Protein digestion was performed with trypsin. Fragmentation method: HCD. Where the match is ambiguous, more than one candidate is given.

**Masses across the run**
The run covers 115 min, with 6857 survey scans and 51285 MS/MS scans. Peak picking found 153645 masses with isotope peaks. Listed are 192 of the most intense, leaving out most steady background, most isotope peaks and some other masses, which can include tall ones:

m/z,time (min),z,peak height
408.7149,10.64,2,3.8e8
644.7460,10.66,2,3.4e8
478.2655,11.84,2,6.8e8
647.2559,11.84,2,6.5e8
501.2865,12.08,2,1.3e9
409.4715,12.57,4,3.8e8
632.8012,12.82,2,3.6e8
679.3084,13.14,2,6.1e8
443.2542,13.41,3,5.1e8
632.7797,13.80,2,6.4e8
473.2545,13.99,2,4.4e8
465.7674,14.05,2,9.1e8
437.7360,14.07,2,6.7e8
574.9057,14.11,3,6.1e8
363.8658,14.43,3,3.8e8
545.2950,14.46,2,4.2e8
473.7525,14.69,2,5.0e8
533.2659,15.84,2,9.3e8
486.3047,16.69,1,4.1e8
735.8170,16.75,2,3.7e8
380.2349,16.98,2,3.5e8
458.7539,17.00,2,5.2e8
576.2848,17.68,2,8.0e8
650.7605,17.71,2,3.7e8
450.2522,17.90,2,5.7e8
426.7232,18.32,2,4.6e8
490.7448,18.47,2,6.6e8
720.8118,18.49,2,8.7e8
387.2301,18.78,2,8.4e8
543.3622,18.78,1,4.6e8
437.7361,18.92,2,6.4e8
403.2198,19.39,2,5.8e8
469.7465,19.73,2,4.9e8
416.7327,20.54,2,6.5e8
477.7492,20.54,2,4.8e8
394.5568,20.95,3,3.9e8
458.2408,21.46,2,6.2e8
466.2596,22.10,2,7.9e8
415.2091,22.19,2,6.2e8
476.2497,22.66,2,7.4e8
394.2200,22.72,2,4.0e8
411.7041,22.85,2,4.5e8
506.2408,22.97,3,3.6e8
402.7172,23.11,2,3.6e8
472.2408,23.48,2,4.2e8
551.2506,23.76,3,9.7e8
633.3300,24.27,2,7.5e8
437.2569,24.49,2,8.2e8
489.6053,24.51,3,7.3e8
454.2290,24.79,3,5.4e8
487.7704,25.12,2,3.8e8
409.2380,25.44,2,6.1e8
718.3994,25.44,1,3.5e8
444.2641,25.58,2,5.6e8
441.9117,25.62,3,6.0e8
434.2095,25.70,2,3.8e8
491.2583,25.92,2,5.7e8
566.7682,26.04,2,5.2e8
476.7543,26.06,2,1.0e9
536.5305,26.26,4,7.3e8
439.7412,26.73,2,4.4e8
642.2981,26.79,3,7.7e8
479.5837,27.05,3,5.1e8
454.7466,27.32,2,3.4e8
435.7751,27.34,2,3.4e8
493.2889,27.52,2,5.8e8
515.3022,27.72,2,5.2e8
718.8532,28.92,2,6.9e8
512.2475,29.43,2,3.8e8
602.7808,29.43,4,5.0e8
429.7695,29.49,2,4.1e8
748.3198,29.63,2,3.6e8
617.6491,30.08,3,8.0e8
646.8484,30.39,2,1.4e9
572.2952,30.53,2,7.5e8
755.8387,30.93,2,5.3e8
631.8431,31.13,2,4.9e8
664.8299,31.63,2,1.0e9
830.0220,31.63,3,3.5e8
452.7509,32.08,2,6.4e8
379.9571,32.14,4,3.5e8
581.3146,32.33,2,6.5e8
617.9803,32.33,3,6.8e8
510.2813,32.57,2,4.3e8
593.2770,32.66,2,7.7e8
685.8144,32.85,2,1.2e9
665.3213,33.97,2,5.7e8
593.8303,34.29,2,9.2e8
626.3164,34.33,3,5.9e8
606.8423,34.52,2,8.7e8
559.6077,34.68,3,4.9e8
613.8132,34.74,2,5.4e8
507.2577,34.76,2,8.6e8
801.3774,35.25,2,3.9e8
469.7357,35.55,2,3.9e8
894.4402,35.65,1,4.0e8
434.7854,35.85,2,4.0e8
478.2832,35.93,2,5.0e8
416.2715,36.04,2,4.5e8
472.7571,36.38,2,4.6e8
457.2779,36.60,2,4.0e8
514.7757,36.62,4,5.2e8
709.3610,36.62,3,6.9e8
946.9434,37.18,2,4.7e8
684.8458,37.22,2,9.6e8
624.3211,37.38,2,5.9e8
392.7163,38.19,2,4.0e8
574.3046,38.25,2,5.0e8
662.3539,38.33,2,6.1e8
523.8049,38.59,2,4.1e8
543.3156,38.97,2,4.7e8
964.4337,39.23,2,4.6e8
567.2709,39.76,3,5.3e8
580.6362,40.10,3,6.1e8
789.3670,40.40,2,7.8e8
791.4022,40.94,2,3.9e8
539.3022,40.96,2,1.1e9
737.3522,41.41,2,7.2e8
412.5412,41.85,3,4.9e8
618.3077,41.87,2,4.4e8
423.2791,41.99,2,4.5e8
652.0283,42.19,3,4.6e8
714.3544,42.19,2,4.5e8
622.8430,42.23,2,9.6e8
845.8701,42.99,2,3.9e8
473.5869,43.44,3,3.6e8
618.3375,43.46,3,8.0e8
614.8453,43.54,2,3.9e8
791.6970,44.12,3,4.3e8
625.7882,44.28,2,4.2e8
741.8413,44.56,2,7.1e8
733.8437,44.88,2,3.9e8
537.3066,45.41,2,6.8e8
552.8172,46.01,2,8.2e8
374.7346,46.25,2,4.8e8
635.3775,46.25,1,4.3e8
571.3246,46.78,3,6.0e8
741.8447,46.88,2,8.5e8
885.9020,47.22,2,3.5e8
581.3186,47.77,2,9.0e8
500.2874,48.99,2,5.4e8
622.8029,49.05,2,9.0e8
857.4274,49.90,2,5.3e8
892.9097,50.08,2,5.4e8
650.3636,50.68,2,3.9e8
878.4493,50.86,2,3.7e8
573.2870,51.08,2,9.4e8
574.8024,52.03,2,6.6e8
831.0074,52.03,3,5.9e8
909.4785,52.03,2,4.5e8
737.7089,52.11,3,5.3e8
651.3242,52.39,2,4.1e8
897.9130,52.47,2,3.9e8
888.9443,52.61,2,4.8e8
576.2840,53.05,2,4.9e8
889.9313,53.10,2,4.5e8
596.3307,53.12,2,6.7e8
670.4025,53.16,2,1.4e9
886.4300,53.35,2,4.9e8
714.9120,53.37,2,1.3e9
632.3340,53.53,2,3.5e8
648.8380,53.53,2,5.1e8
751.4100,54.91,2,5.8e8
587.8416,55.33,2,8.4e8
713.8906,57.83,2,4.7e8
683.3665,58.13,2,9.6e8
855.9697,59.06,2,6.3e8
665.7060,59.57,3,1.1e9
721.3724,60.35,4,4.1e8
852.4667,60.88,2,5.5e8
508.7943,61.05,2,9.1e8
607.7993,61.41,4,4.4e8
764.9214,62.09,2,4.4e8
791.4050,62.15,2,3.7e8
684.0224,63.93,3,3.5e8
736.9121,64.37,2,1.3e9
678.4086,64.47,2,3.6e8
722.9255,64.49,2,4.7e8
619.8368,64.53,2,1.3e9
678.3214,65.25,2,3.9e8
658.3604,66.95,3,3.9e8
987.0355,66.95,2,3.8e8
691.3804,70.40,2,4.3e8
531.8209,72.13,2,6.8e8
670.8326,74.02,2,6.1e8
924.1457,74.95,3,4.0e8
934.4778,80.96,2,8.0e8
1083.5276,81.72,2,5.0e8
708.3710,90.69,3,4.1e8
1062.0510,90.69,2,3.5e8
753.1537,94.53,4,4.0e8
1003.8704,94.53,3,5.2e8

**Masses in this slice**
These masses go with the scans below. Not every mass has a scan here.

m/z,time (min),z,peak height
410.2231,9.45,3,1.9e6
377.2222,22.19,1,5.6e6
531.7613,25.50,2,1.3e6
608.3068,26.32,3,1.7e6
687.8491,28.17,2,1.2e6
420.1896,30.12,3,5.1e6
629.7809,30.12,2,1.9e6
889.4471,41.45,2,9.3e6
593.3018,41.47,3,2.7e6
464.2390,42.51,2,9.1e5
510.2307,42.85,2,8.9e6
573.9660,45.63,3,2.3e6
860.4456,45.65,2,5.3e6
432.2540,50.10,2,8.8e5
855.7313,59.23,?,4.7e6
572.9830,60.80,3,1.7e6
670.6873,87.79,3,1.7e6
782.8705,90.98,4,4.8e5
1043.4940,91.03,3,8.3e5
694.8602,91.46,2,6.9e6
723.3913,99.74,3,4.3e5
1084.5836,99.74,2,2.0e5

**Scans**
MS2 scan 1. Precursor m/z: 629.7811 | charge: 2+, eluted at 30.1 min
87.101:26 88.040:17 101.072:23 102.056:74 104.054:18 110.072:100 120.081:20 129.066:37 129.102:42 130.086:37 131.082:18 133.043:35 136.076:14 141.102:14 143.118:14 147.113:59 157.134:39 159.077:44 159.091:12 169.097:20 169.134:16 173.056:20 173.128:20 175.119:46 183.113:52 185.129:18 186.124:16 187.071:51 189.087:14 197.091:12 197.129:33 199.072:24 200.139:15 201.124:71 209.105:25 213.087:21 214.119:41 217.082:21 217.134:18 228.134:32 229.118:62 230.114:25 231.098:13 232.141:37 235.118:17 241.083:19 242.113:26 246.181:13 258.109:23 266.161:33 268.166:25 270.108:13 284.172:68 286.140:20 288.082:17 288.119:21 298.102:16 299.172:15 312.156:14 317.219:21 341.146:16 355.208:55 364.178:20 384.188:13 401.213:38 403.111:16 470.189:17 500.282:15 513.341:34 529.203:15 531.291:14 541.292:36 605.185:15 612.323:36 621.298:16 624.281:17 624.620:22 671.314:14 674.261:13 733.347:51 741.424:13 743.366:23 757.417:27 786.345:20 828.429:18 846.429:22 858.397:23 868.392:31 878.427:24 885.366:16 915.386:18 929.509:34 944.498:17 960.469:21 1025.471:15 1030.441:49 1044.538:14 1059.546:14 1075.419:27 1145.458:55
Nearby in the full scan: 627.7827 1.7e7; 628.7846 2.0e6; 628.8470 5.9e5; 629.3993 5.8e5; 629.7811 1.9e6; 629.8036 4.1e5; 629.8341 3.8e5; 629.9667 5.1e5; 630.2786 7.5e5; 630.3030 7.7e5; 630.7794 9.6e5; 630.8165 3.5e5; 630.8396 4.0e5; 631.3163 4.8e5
Top hit: IDGDDMAWAHK
How sure: very high
Ions assigned:
mz,ion
88.040,immonium D
104.054,immonium M
110.072,immonium H
129.102,y1-H2O
130.086,y1-NH3
147.113,y1
159.091,immonium W
201.124,a2
229.118,b2
266.161,y2-H2O
284.172,y2
286.140,b3
288.082,int DGD
355.208,y3
403.111,int DGDD
541.292,y4
612.323,y5
743.366,y6
858.397,y7
1030.441,y9
1145.458,y10
Probable co-eluting peptide: GELNLSDEQVR, 2+, precursor 630.32. Ions: y1 175.119, b2 187.071, y4 531.291, y6 733.347, y7 846.429, y8 960.469

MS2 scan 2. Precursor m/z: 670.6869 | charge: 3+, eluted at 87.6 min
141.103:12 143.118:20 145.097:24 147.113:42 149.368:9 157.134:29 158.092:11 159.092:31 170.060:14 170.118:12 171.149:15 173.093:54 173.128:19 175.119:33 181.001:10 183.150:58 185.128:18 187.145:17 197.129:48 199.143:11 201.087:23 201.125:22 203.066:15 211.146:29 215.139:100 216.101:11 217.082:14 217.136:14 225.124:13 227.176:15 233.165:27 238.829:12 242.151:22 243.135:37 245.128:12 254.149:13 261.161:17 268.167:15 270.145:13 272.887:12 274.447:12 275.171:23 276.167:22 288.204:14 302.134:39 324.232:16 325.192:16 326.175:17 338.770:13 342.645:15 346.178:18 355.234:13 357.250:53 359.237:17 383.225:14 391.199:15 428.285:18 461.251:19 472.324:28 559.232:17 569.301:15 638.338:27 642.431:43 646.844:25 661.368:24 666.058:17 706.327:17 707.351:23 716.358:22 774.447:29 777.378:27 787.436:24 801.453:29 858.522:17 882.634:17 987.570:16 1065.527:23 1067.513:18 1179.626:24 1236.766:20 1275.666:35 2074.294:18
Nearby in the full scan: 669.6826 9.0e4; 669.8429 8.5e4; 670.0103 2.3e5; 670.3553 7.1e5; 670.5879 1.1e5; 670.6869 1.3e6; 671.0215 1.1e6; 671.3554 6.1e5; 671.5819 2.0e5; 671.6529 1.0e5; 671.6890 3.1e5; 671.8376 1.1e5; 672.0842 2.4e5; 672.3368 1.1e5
Top hit: no confident match

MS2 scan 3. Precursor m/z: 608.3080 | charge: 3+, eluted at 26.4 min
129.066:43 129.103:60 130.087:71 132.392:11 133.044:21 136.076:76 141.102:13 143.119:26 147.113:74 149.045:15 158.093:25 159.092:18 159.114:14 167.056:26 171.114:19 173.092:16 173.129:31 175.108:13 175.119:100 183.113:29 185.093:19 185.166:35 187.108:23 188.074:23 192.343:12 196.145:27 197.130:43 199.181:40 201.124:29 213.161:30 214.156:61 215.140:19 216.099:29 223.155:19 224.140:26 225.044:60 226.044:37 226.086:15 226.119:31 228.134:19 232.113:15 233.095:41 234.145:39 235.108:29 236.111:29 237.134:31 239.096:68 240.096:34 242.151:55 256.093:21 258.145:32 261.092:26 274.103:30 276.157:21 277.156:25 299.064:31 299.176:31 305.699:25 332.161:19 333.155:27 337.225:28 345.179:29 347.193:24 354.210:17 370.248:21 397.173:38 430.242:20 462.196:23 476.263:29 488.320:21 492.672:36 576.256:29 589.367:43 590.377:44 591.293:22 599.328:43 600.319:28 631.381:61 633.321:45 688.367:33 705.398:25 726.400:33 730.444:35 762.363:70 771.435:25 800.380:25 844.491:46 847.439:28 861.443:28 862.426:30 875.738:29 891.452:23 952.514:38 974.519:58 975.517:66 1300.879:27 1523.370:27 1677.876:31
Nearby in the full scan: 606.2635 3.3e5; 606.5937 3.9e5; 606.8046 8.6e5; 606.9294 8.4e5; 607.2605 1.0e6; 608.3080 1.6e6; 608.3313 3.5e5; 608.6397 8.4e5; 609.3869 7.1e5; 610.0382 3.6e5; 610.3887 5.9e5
Top hit: unidentified

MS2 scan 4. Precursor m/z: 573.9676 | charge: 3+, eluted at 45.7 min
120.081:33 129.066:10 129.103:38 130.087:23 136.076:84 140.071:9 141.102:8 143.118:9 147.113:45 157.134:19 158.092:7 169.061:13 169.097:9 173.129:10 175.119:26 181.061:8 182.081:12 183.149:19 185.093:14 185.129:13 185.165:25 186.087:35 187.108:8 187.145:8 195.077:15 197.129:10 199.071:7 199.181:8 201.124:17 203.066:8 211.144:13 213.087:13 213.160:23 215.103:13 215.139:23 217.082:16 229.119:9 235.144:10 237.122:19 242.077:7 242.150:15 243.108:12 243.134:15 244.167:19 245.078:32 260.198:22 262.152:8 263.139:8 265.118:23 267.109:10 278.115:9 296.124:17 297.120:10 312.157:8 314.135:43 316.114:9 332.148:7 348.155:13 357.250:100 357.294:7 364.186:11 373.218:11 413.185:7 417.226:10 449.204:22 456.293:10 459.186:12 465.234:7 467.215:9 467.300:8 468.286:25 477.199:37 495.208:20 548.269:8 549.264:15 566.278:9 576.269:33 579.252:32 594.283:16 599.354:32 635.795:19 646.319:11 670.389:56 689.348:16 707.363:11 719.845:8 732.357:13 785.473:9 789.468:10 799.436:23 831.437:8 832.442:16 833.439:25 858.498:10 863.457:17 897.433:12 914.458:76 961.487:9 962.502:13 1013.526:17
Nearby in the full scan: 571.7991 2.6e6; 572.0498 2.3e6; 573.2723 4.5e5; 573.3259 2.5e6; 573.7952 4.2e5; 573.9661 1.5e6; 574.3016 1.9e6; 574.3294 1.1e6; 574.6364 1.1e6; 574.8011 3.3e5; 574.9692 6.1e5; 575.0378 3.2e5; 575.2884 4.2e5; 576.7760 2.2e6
Top hit: ETTYVLVDEANQPLK
How sure: very high
Ions assigned:
mz,ion
129.103,y1-H2O
130.087,y1-NH3
136.076,immonium Y
147.113,y1
213.087,b2-H2O
260.198,y2
314.135,b3-H2O
316.114,int DEA
332.148,b3
357.250,y3
364.186,int TYV
465.234,int TTYV
467.215,a4
467.300,y4-H2O
468.286,y4-NH3
477.199,b4-H2O
495.208,b4
576.269,b5-H2O
594.283,b5
599.354,y5
670.389,y6
689.348,b6-H2O
707.363,b6
799.436,y7
897.433,y8-NH3
914.458,y8
1013.526,y9

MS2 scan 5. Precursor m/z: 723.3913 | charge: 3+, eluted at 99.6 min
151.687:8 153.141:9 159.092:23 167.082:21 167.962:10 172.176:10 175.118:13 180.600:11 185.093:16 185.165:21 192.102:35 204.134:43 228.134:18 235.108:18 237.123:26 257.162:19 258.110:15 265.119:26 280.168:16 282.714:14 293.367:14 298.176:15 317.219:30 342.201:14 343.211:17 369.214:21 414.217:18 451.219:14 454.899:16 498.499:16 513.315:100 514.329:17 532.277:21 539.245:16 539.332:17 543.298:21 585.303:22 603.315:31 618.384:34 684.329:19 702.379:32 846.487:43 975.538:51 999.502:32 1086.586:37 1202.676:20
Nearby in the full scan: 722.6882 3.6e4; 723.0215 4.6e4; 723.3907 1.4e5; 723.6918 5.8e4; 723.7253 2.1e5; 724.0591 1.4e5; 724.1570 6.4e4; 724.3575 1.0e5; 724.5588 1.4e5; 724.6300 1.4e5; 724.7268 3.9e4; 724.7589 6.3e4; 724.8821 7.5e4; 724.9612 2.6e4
Top hit: YTPSLAYAVVQELDSTILGK
How sure: high
Ions assigned:
mz,ion
204.134,y2
237.123,a2
265.119,b2
280.168,int PSL-H2O
298.176,int PSL
317.219,y3
369.214,int PSLA
514.329,y5-NH3
532.277,int PSLAY
543.298,y10-H2O²⁺
603.315,int PSLAYA
618.384,y6
846.487,y8
975.538,y9
1202.676,y11

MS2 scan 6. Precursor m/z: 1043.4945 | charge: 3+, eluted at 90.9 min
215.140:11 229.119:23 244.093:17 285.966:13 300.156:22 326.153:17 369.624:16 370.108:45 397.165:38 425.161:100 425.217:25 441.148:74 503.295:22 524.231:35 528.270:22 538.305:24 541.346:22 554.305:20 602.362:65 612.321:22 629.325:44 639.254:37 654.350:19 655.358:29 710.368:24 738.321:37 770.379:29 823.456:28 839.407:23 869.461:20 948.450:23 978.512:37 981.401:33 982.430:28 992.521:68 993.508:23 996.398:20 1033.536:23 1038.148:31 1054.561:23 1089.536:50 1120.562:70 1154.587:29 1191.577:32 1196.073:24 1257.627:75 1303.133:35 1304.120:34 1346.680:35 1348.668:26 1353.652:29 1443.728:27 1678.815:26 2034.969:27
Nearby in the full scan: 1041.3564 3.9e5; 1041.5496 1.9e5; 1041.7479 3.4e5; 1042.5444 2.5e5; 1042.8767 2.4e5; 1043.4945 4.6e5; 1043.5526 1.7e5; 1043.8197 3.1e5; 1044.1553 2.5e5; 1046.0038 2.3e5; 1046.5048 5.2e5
Top hit: (+42.01)-MNHVDVDQILEDYAWHQFQDVQSLR
How sure: very high
Ions assigned:
mz,ion
244.093,int DQ
397.165,a3
425.161,b3
503.295,y4
524.231,b4
602.362,y5
629.325,y10²⁺
639.254,b5
738.321,b6
839.407,y13²⁺
981.401,b8
992.521,y8
1120.562,y9
1196.073,y19²⁺
1257.627,y10
1303.133,y21²⁺
1443.728,y11
2034.969,y16

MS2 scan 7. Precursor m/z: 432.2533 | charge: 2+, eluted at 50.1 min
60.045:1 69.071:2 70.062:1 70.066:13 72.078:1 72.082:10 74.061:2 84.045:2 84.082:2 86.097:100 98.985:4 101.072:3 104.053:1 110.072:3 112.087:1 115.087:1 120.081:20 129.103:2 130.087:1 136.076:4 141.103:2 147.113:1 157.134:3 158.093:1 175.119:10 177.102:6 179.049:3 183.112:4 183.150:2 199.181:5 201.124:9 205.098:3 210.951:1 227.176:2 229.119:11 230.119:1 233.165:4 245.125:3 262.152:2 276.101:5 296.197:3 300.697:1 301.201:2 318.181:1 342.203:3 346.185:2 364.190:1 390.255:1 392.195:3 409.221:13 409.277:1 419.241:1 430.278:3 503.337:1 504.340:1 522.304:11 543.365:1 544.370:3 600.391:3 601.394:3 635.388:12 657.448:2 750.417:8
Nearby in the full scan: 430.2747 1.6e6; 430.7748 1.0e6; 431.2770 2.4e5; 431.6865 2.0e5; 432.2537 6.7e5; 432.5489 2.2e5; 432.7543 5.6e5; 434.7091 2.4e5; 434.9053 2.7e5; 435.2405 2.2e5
Top hit: LDLIFSR
How sure: very high
Ions assigned:
mz,ion
60.045,immonium S
86.097,immonium L/I
112.087,immonium R-NH3
120.081,immonium F
158.093,y1-NH3
175.119,y1
199.181,int LI-CO
201.124,a2
227.176,int LI
229.119,b2
245.125,y2-NH3
262.152,y2
342.203,b3
392.195,y3-NH3
409.221,y3
522.304,y4
635.388,y5
750.417,y6

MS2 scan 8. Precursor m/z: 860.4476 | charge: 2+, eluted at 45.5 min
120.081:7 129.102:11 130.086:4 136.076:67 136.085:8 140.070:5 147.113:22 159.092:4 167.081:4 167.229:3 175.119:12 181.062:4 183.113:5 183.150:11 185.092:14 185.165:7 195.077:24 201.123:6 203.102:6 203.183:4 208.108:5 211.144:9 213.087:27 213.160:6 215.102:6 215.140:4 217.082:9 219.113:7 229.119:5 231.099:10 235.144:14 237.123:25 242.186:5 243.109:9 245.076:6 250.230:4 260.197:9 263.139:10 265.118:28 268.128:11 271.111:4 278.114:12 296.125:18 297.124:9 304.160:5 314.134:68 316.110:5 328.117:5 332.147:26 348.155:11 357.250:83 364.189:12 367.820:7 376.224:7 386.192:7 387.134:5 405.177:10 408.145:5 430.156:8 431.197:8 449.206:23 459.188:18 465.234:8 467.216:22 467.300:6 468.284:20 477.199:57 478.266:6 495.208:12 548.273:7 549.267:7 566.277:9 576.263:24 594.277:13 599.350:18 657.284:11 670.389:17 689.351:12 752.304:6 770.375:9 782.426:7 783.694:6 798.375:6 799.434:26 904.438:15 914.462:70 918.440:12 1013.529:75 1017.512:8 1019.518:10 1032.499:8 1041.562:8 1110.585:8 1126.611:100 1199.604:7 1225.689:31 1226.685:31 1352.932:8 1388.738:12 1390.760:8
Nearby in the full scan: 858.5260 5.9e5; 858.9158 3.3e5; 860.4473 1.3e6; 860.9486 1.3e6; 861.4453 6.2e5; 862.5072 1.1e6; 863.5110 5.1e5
Same neutral mass as scan 4, in a different charge state and at about the same time. Recurring here: that scan's y1, y2, y3, y5, y6, y7, y8 and y9.
Top hit: ETTYVLVDEANQPLK
How sure: very high
Ions assigned:
mz,ion
129.102,y1-H2O
130.086,y1-NH3
136.076,immonium Y
147.113,y1
183.150,int PL-CO
185.165,int VL-CO
203.102,a2
211.144,int PL
213.087,b2-H2O
213.160,int VL
215.102,int VD
217.082,int DE-CO
231.099,b2
235.144,int YV-CO
237.123,int TY-CO
242.186,y2-H2O
243.109,int NQ
245.076,int DE
260.197,y2
263.139,int YV
265.118,int TY
314.134,b3-H2O
332.147,b3
357.250,y3
364.189,int TYV
376.224,int YVL
430.156,int DEAN
465.234,int TTYV
467.216,a4
467.300,y4-H2O
468.284,y4-NH3
477.199,b4-H2O
495.208,b4
576.263,b5-H2O
594.277,b5
599.350,y5
670.389,y6
689.351,b6-H2O
799.434,y7
914.462,y8
1013.529,y9
1032.499,b9-H2O
1126.611,y10
1225.689,y11
1226.685,y11 M+1
1388.738,y12

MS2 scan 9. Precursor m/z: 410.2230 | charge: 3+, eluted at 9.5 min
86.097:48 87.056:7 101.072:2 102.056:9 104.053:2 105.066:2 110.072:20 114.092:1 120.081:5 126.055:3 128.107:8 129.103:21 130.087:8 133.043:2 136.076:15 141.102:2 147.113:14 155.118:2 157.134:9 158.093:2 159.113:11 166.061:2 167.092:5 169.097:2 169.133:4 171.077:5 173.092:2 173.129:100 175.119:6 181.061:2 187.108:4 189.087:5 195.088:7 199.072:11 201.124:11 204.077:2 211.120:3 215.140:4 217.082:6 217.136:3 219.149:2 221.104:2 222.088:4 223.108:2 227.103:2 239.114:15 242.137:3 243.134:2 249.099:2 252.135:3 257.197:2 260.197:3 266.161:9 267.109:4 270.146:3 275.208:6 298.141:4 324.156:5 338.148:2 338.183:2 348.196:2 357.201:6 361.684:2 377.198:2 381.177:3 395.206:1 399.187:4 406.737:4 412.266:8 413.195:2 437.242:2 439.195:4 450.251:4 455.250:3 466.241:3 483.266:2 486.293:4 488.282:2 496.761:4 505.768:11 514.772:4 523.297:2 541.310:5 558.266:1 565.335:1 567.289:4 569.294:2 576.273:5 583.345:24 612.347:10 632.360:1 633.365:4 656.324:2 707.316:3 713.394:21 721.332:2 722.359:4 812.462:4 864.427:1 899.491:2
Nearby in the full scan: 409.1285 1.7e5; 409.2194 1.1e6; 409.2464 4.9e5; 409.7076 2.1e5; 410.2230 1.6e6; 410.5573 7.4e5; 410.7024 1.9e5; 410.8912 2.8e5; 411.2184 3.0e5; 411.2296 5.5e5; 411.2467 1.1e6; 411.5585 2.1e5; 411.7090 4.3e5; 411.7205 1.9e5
Top hit: SIESVTAEHKK
How sure: very high
Ions assigned:
mz,ion
86.097,immonium L/I
102.056,immonium E
110.072,immonium H
129.103,y1-H2O
130.087,y1-NH3
147.113,y1
159.113,int SV-CO
169.097,int SV-H2O
173.092,int TA
173.129,a2
187.108,int SV
189.087,int ES-CO
199.072,int ES-H2O
201.124,b2
215.140,int IE-CO
217.082,int ES
239.114,int EH-CO
243.134,int IE
249.099,int EH-H2O
257.197,y2-H2O
266.161,int HK
267.109,int EH
275.208,y2
338.148,int AEH
348.196,y6-H2O²⁺
357.201,y6²⁺
395.206,int EHK
399.187,b4-H2O
406.737,y7²⁺
412.266,y3
439.195,int TAEH
450.251,y8²⁺
466.241,int AEHK
505.768,y9-H2O²⁺
514.772,y9²⁺
523.297,y4-H2O
541.310,y4
612.347,y5
713.394,y6
812.462,y7
899.491,y8

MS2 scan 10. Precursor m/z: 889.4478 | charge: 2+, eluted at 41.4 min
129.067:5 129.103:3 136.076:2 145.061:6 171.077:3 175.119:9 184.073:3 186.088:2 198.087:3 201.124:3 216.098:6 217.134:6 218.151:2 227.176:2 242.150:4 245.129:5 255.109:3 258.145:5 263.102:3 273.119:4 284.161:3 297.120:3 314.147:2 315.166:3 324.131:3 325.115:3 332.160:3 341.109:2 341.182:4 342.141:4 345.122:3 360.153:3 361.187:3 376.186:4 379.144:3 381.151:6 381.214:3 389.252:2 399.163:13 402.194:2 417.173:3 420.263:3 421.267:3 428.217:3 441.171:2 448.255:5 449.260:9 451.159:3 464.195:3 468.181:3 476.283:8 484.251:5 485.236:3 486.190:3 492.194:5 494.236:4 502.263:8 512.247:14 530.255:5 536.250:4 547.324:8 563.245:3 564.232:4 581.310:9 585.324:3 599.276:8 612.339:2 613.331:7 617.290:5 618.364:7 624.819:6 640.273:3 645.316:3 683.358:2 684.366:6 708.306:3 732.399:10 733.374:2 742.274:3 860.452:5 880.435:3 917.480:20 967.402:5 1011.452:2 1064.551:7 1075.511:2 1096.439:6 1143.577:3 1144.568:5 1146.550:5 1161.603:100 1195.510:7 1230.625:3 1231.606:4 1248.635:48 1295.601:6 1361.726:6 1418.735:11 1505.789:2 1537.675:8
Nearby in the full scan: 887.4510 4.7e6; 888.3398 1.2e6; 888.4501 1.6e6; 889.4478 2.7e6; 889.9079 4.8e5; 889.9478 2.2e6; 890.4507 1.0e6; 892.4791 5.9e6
Top hit: SGAGSGLSPFGQNAASTIR
How sure: very high
Ions assigned:
mz,ion
129.067,int GA
145.061,b2
175.119,y1
186.088,int GQ
198.087,b3-H2O
201.124,int LS
216.098,b3
217.134,int PF-CO
245.129,int PF
255.109,b4-H2O
258.145,int SGL
273.119,b4
314.147,int QNA
315.166,int GSGL
332.160,a5
342.141,b5-H2O
360.153,b5
389.252,y3
399.163,b6-H2O
417.173,b6
476.283,y4
502.263,a7
512.247,b7-H2O
530.255,b7
547.324,y5
581.310,y11²⁺
599.276,b8-H2O
617.290,b8
618.364,y6
624.819,y12²⁺
732.399,y7
860.452,y8
880.435,p-H2O²⁺
917.480,y9
1064.551,y10
1143.577,y11-H2O
1144.568,y11-NH3
1161.603,y11
1230.625,y12-H2O
1231.606,y12-NH3
1248.635,y12
1361.726,y13
1418.735,y14
1505.789,y15
Probable co-eluting peptide: IQGGDIVEMQGDEMTR, 2+, precursor 889.91. Ions: b2 242.150, y4 536.250, y8 967.402, y9 1096.439, y10 1195.510

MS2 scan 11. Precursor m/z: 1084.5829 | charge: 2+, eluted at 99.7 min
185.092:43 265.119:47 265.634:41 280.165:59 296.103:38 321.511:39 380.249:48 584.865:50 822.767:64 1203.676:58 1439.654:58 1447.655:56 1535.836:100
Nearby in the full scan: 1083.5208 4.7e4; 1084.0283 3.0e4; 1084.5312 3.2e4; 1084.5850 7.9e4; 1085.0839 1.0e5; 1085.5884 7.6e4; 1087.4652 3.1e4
Top hit: YTPSLAYAVVQELDSTILGK
How sure: low
Ions assigned:
mz,ion
265.119,b2
1535.836,y14

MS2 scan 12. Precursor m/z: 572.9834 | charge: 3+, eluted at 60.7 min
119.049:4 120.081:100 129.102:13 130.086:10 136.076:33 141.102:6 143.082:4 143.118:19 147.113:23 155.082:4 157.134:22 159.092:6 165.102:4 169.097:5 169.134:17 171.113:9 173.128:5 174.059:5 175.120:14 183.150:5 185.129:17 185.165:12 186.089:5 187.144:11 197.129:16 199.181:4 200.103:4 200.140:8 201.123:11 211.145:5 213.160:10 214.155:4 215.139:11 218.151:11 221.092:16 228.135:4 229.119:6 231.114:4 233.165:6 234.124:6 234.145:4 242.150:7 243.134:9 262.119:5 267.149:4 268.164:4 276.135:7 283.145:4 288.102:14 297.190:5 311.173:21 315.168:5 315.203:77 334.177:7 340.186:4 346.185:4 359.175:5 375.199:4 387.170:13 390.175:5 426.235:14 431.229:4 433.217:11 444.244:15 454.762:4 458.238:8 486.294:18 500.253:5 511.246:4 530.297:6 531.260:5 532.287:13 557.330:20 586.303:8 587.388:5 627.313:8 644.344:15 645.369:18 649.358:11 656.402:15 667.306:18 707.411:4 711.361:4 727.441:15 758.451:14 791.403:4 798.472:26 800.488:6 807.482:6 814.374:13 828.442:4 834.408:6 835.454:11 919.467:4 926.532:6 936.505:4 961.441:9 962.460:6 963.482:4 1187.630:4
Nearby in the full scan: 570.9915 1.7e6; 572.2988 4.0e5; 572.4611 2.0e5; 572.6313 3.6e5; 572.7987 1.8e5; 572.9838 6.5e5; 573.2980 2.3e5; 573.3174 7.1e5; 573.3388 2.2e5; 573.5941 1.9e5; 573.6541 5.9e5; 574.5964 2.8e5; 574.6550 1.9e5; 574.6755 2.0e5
Top hit: YGLPVNFQAAVIEPAK
How sure: very high
Ions assigned:
mz,ion
120.081,immonium F
129.102,y1-H2O
130.086,y1-NH3
136.076,immonium Y
141.102,int PA-CO
143.082,int AA
143.118,int GL-CO
147.113,y1
169.097,int PA
169.134,int PV-CO
171.113,int GL
183.150,int LP-CO
185.165,int VI-CO
197.129,int PV
200.103,int QA
200.140,y2-H2O
201.123,y2-NH3
211.145,int LP
213.160,int VI
215.139,int IE-CO
218.151,y2
221.092,b2
234.124,int NF-CO
242.150,int AAV
243.134,int IE
262.119,int NF
268.164,int GLP
276.135,int FQ
297.190,y3-H2O
311.173,int PVN
315.203,y3
334.177,b3
340.186,int IEP
390.175,int NFQ
426.235,y4-H2O
431.229,b4
444.244,y4
454.762,y9-H2O²⁺
458.238,int PVNF
530.297,b5
557.330,y5
586.303,int PVNFQ
627.313,b6-NH3
644.344,b6
656.402,y6
727.441,y7
791.403,b7
798.472,y8
919.467,b8
926.532,y9

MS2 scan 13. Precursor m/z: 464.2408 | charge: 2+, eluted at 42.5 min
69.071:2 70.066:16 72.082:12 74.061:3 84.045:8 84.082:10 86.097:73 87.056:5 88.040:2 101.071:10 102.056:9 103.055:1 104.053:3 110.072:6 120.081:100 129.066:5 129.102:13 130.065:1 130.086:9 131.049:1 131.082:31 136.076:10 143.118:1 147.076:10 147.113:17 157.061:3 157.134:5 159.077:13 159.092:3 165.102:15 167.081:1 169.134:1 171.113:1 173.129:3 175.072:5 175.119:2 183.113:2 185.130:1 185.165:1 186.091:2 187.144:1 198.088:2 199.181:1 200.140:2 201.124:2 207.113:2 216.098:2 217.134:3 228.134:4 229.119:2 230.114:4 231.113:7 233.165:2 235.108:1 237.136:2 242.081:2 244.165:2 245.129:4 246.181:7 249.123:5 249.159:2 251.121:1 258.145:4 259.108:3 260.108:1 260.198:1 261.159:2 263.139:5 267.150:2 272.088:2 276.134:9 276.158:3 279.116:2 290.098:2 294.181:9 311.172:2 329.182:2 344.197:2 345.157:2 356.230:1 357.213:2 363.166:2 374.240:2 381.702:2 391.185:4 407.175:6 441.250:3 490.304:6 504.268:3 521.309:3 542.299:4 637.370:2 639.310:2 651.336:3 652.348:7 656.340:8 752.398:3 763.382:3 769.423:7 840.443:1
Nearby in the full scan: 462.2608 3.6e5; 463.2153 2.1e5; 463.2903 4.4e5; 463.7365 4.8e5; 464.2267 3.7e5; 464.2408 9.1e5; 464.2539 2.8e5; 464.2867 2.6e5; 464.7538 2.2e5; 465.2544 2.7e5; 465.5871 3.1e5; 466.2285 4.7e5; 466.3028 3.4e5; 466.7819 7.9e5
Top hit: FQMFQVK
How sure: very high
Ions assigned:
mz,ion
72.082,immonium V
84.045,immonium Q-NH3
84.082,immonium K-NH3
101.071,immonium Q
104.053,immonium M
120.081,immonium F
129.102,y1-H2O
130.086,y1-NH3
147.113,y1
246.181,y2
259.108,b2-NH3
261.159,y4²⁺
276.134,b2
356.230,y3-H2O
357.213,y3-NH3
374.240,y3
407.175,b3
521.309,y4
652.348,y5
763.382,y6-NH3
Probable co-eluting peptide: SAINTFFK, 2+, precursor 464.25. Ions: b2 159.077, y2 294.181, y3 441.250, y4 542.299, y5 656.340, y6 769.423

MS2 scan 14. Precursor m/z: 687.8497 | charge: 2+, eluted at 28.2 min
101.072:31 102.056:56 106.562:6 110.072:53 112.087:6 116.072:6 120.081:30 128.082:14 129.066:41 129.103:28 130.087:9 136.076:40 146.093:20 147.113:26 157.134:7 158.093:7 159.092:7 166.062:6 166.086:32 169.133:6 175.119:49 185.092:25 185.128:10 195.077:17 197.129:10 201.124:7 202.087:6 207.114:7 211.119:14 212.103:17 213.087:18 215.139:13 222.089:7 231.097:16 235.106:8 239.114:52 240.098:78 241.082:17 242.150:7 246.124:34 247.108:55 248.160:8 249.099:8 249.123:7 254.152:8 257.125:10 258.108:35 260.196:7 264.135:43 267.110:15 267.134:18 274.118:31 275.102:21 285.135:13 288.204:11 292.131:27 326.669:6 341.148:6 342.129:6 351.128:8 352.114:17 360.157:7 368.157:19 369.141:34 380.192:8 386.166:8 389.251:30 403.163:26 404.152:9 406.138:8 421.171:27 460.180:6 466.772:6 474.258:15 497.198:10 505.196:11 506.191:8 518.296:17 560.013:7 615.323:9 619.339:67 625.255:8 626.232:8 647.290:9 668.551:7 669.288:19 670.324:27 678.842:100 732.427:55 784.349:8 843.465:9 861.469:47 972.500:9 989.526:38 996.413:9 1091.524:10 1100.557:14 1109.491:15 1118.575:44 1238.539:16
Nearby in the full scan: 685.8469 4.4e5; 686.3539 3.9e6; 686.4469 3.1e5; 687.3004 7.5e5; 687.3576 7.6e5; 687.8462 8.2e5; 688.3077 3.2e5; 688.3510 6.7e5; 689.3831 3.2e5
Top hit: QQEQELTETLR
How sure: very high
Ions assigned:
mz,ion
101.072,a1
102.056,immonium E
112.087,immonium R-NH3
158.093,y1-NH3
175.119,y1
239.114,b2-H2O
240.098,b2-NH3
257.125,b2
288.204,y2
368.157,b3-H2O
369.141,b3-NH3
386.166,b3
389.251,y3
497.198,b4-NH3
518.296,y4
619.339,y5
625.255,b5-H2O
678.842,p-H2O²⁺
732.427,y6
843.465,y7-H2O
861.469,y7
972.500,y8-NH3
989.526,y8
1100.557,y9-H2O
1118.575,y9

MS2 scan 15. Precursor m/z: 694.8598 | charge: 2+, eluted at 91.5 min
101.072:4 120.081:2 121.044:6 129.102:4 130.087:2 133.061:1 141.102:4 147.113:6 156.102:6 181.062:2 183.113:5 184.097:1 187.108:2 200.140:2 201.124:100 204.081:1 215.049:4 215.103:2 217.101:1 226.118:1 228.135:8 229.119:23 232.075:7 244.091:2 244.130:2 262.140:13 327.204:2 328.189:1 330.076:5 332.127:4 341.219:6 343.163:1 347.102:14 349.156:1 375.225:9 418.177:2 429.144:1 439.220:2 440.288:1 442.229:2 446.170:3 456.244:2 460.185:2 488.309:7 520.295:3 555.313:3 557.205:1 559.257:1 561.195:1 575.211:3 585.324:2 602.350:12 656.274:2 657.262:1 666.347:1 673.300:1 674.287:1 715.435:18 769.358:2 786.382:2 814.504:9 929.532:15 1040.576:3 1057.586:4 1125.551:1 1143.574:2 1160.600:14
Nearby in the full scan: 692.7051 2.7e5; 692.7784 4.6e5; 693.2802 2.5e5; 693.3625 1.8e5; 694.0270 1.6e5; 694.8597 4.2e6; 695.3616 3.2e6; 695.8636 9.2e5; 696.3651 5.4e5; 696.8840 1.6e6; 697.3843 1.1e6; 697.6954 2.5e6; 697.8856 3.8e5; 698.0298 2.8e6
Top hit: DICQDVLNLLDK
How sure: very high
Ions assigned:
mz,ion
101.072,immonium Q
129.102,y1-H2O
130.087,y1-NH3
147.113,y1
187.108,int DV-CO
200.140,int LN-CO
201.124,a2
204.081,int CQ-CO
215.103,int DV
217.101,int IC
228.135,int LN
229.119,b2
232.075,int CQ
244.091,int QD
244.130,y2-H2O
262.140,y2
327.204,int VLN
328.189,int DVL
332.127,b3
341.219,int LNL
343.163,int QDV
347.102,int CQD
375.225,y3
440.288,int VLNL
442.229,int DVLN
446.170,int CQDV
456.244,int QDVL
460.185,b4
488.309,y4
520.295,y9-H2O²⁺
557.205,b5-H2O
575.211,b5
585.324,y5-NH3
602.350,y5
656.274,b6-H2O
657.262,b6-NH3
674.287,b6
715.435,y6
769.358,b7-H2O
814.504,y7
929.532,y8
1057.586,y9
1143.574,y10-NH3
1160.600,y10

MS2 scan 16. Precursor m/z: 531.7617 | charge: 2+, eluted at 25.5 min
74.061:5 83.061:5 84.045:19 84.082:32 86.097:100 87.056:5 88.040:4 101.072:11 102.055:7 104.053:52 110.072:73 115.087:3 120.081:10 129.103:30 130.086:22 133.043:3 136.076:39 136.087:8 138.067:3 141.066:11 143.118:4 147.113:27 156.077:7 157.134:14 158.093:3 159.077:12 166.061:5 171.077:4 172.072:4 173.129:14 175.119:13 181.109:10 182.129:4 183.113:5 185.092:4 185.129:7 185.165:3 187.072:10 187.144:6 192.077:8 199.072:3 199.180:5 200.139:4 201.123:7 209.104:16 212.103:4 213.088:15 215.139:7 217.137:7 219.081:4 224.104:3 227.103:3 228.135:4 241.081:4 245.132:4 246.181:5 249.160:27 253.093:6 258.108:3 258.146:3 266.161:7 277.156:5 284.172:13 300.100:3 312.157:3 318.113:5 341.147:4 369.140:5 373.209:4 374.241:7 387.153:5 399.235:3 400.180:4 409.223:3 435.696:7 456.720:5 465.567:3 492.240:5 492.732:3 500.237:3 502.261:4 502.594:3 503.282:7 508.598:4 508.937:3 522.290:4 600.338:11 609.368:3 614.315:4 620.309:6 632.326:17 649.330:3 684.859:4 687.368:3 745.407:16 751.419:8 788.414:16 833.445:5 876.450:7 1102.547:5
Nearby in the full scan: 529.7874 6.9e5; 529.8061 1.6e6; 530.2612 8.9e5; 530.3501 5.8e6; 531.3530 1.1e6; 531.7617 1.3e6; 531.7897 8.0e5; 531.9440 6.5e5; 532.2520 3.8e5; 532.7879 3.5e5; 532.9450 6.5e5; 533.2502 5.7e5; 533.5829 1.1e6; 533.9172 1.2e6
Top hit: ADMLEEQVK
How sure: very high
Ions assigned:
mz,ion
84.045,immonium E-H2O
84.082,immonium K-NH3
86.097,immonium L/I
88.040,immonium D
101.072,immonium Q
102.055,immonium E
104.053,immonium M
129.103,y1-H2O
130.086,y1-NH3
147.113,y1
159.077,a2
187.072,b2
246.181,y2
300.100,b3-H2O
318.113,b3
369.140,int EEQ-H2O
373.209,y6²⁺
374.241,y3
387.153,int EEQ
500.237,int LEEQ
503.282,y4
614.315,y5-H2O
632.326,y5
745.407,y6
876.450,y7

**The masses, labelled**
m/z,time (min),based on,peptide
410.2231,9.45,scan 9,SIESVTAEHKK
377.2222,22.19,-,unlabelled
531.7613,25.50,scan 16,ADMLEEQVK
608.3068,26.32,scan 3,unlabelled
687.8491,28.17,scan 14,QQEQELTETLR
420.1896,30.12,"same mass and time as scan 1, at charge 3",IDGDDMAWAHK
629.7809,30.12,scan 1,IDGDDMAWAHK
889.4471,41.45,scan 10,SGAGSGLSPFGQNAASTIR
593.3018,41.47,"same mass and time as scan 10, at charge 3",SGAGSGLSPFGQNAASTIR
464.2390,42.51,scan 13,FQMFQVK
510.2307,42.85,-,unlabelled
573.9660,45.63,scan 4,ETTYVLVDEANQPLK
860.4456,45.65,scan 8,ETTYVLVDEANQPLK
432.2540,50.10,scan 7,LDLIFSR
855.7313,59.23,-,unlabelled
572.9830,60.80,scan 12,YGLPVNFQAAVIEPAK
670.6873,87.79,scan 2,unlabelled
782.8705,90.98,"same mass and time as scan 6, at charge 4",(+42.01)-MNHVDVDQILEDYAWHQFQDVQSLR
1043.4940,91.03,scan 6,(+42.01)-MNHVDVDQILEDYAWHQFQDVQSLR
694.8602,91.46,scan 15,DICQDVLNLLDK
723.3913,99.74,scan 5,YTPSLAYAVVQELDSTILGK
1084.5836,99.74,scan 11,YTPSLAYAVVQELDSTILGK (uncertain)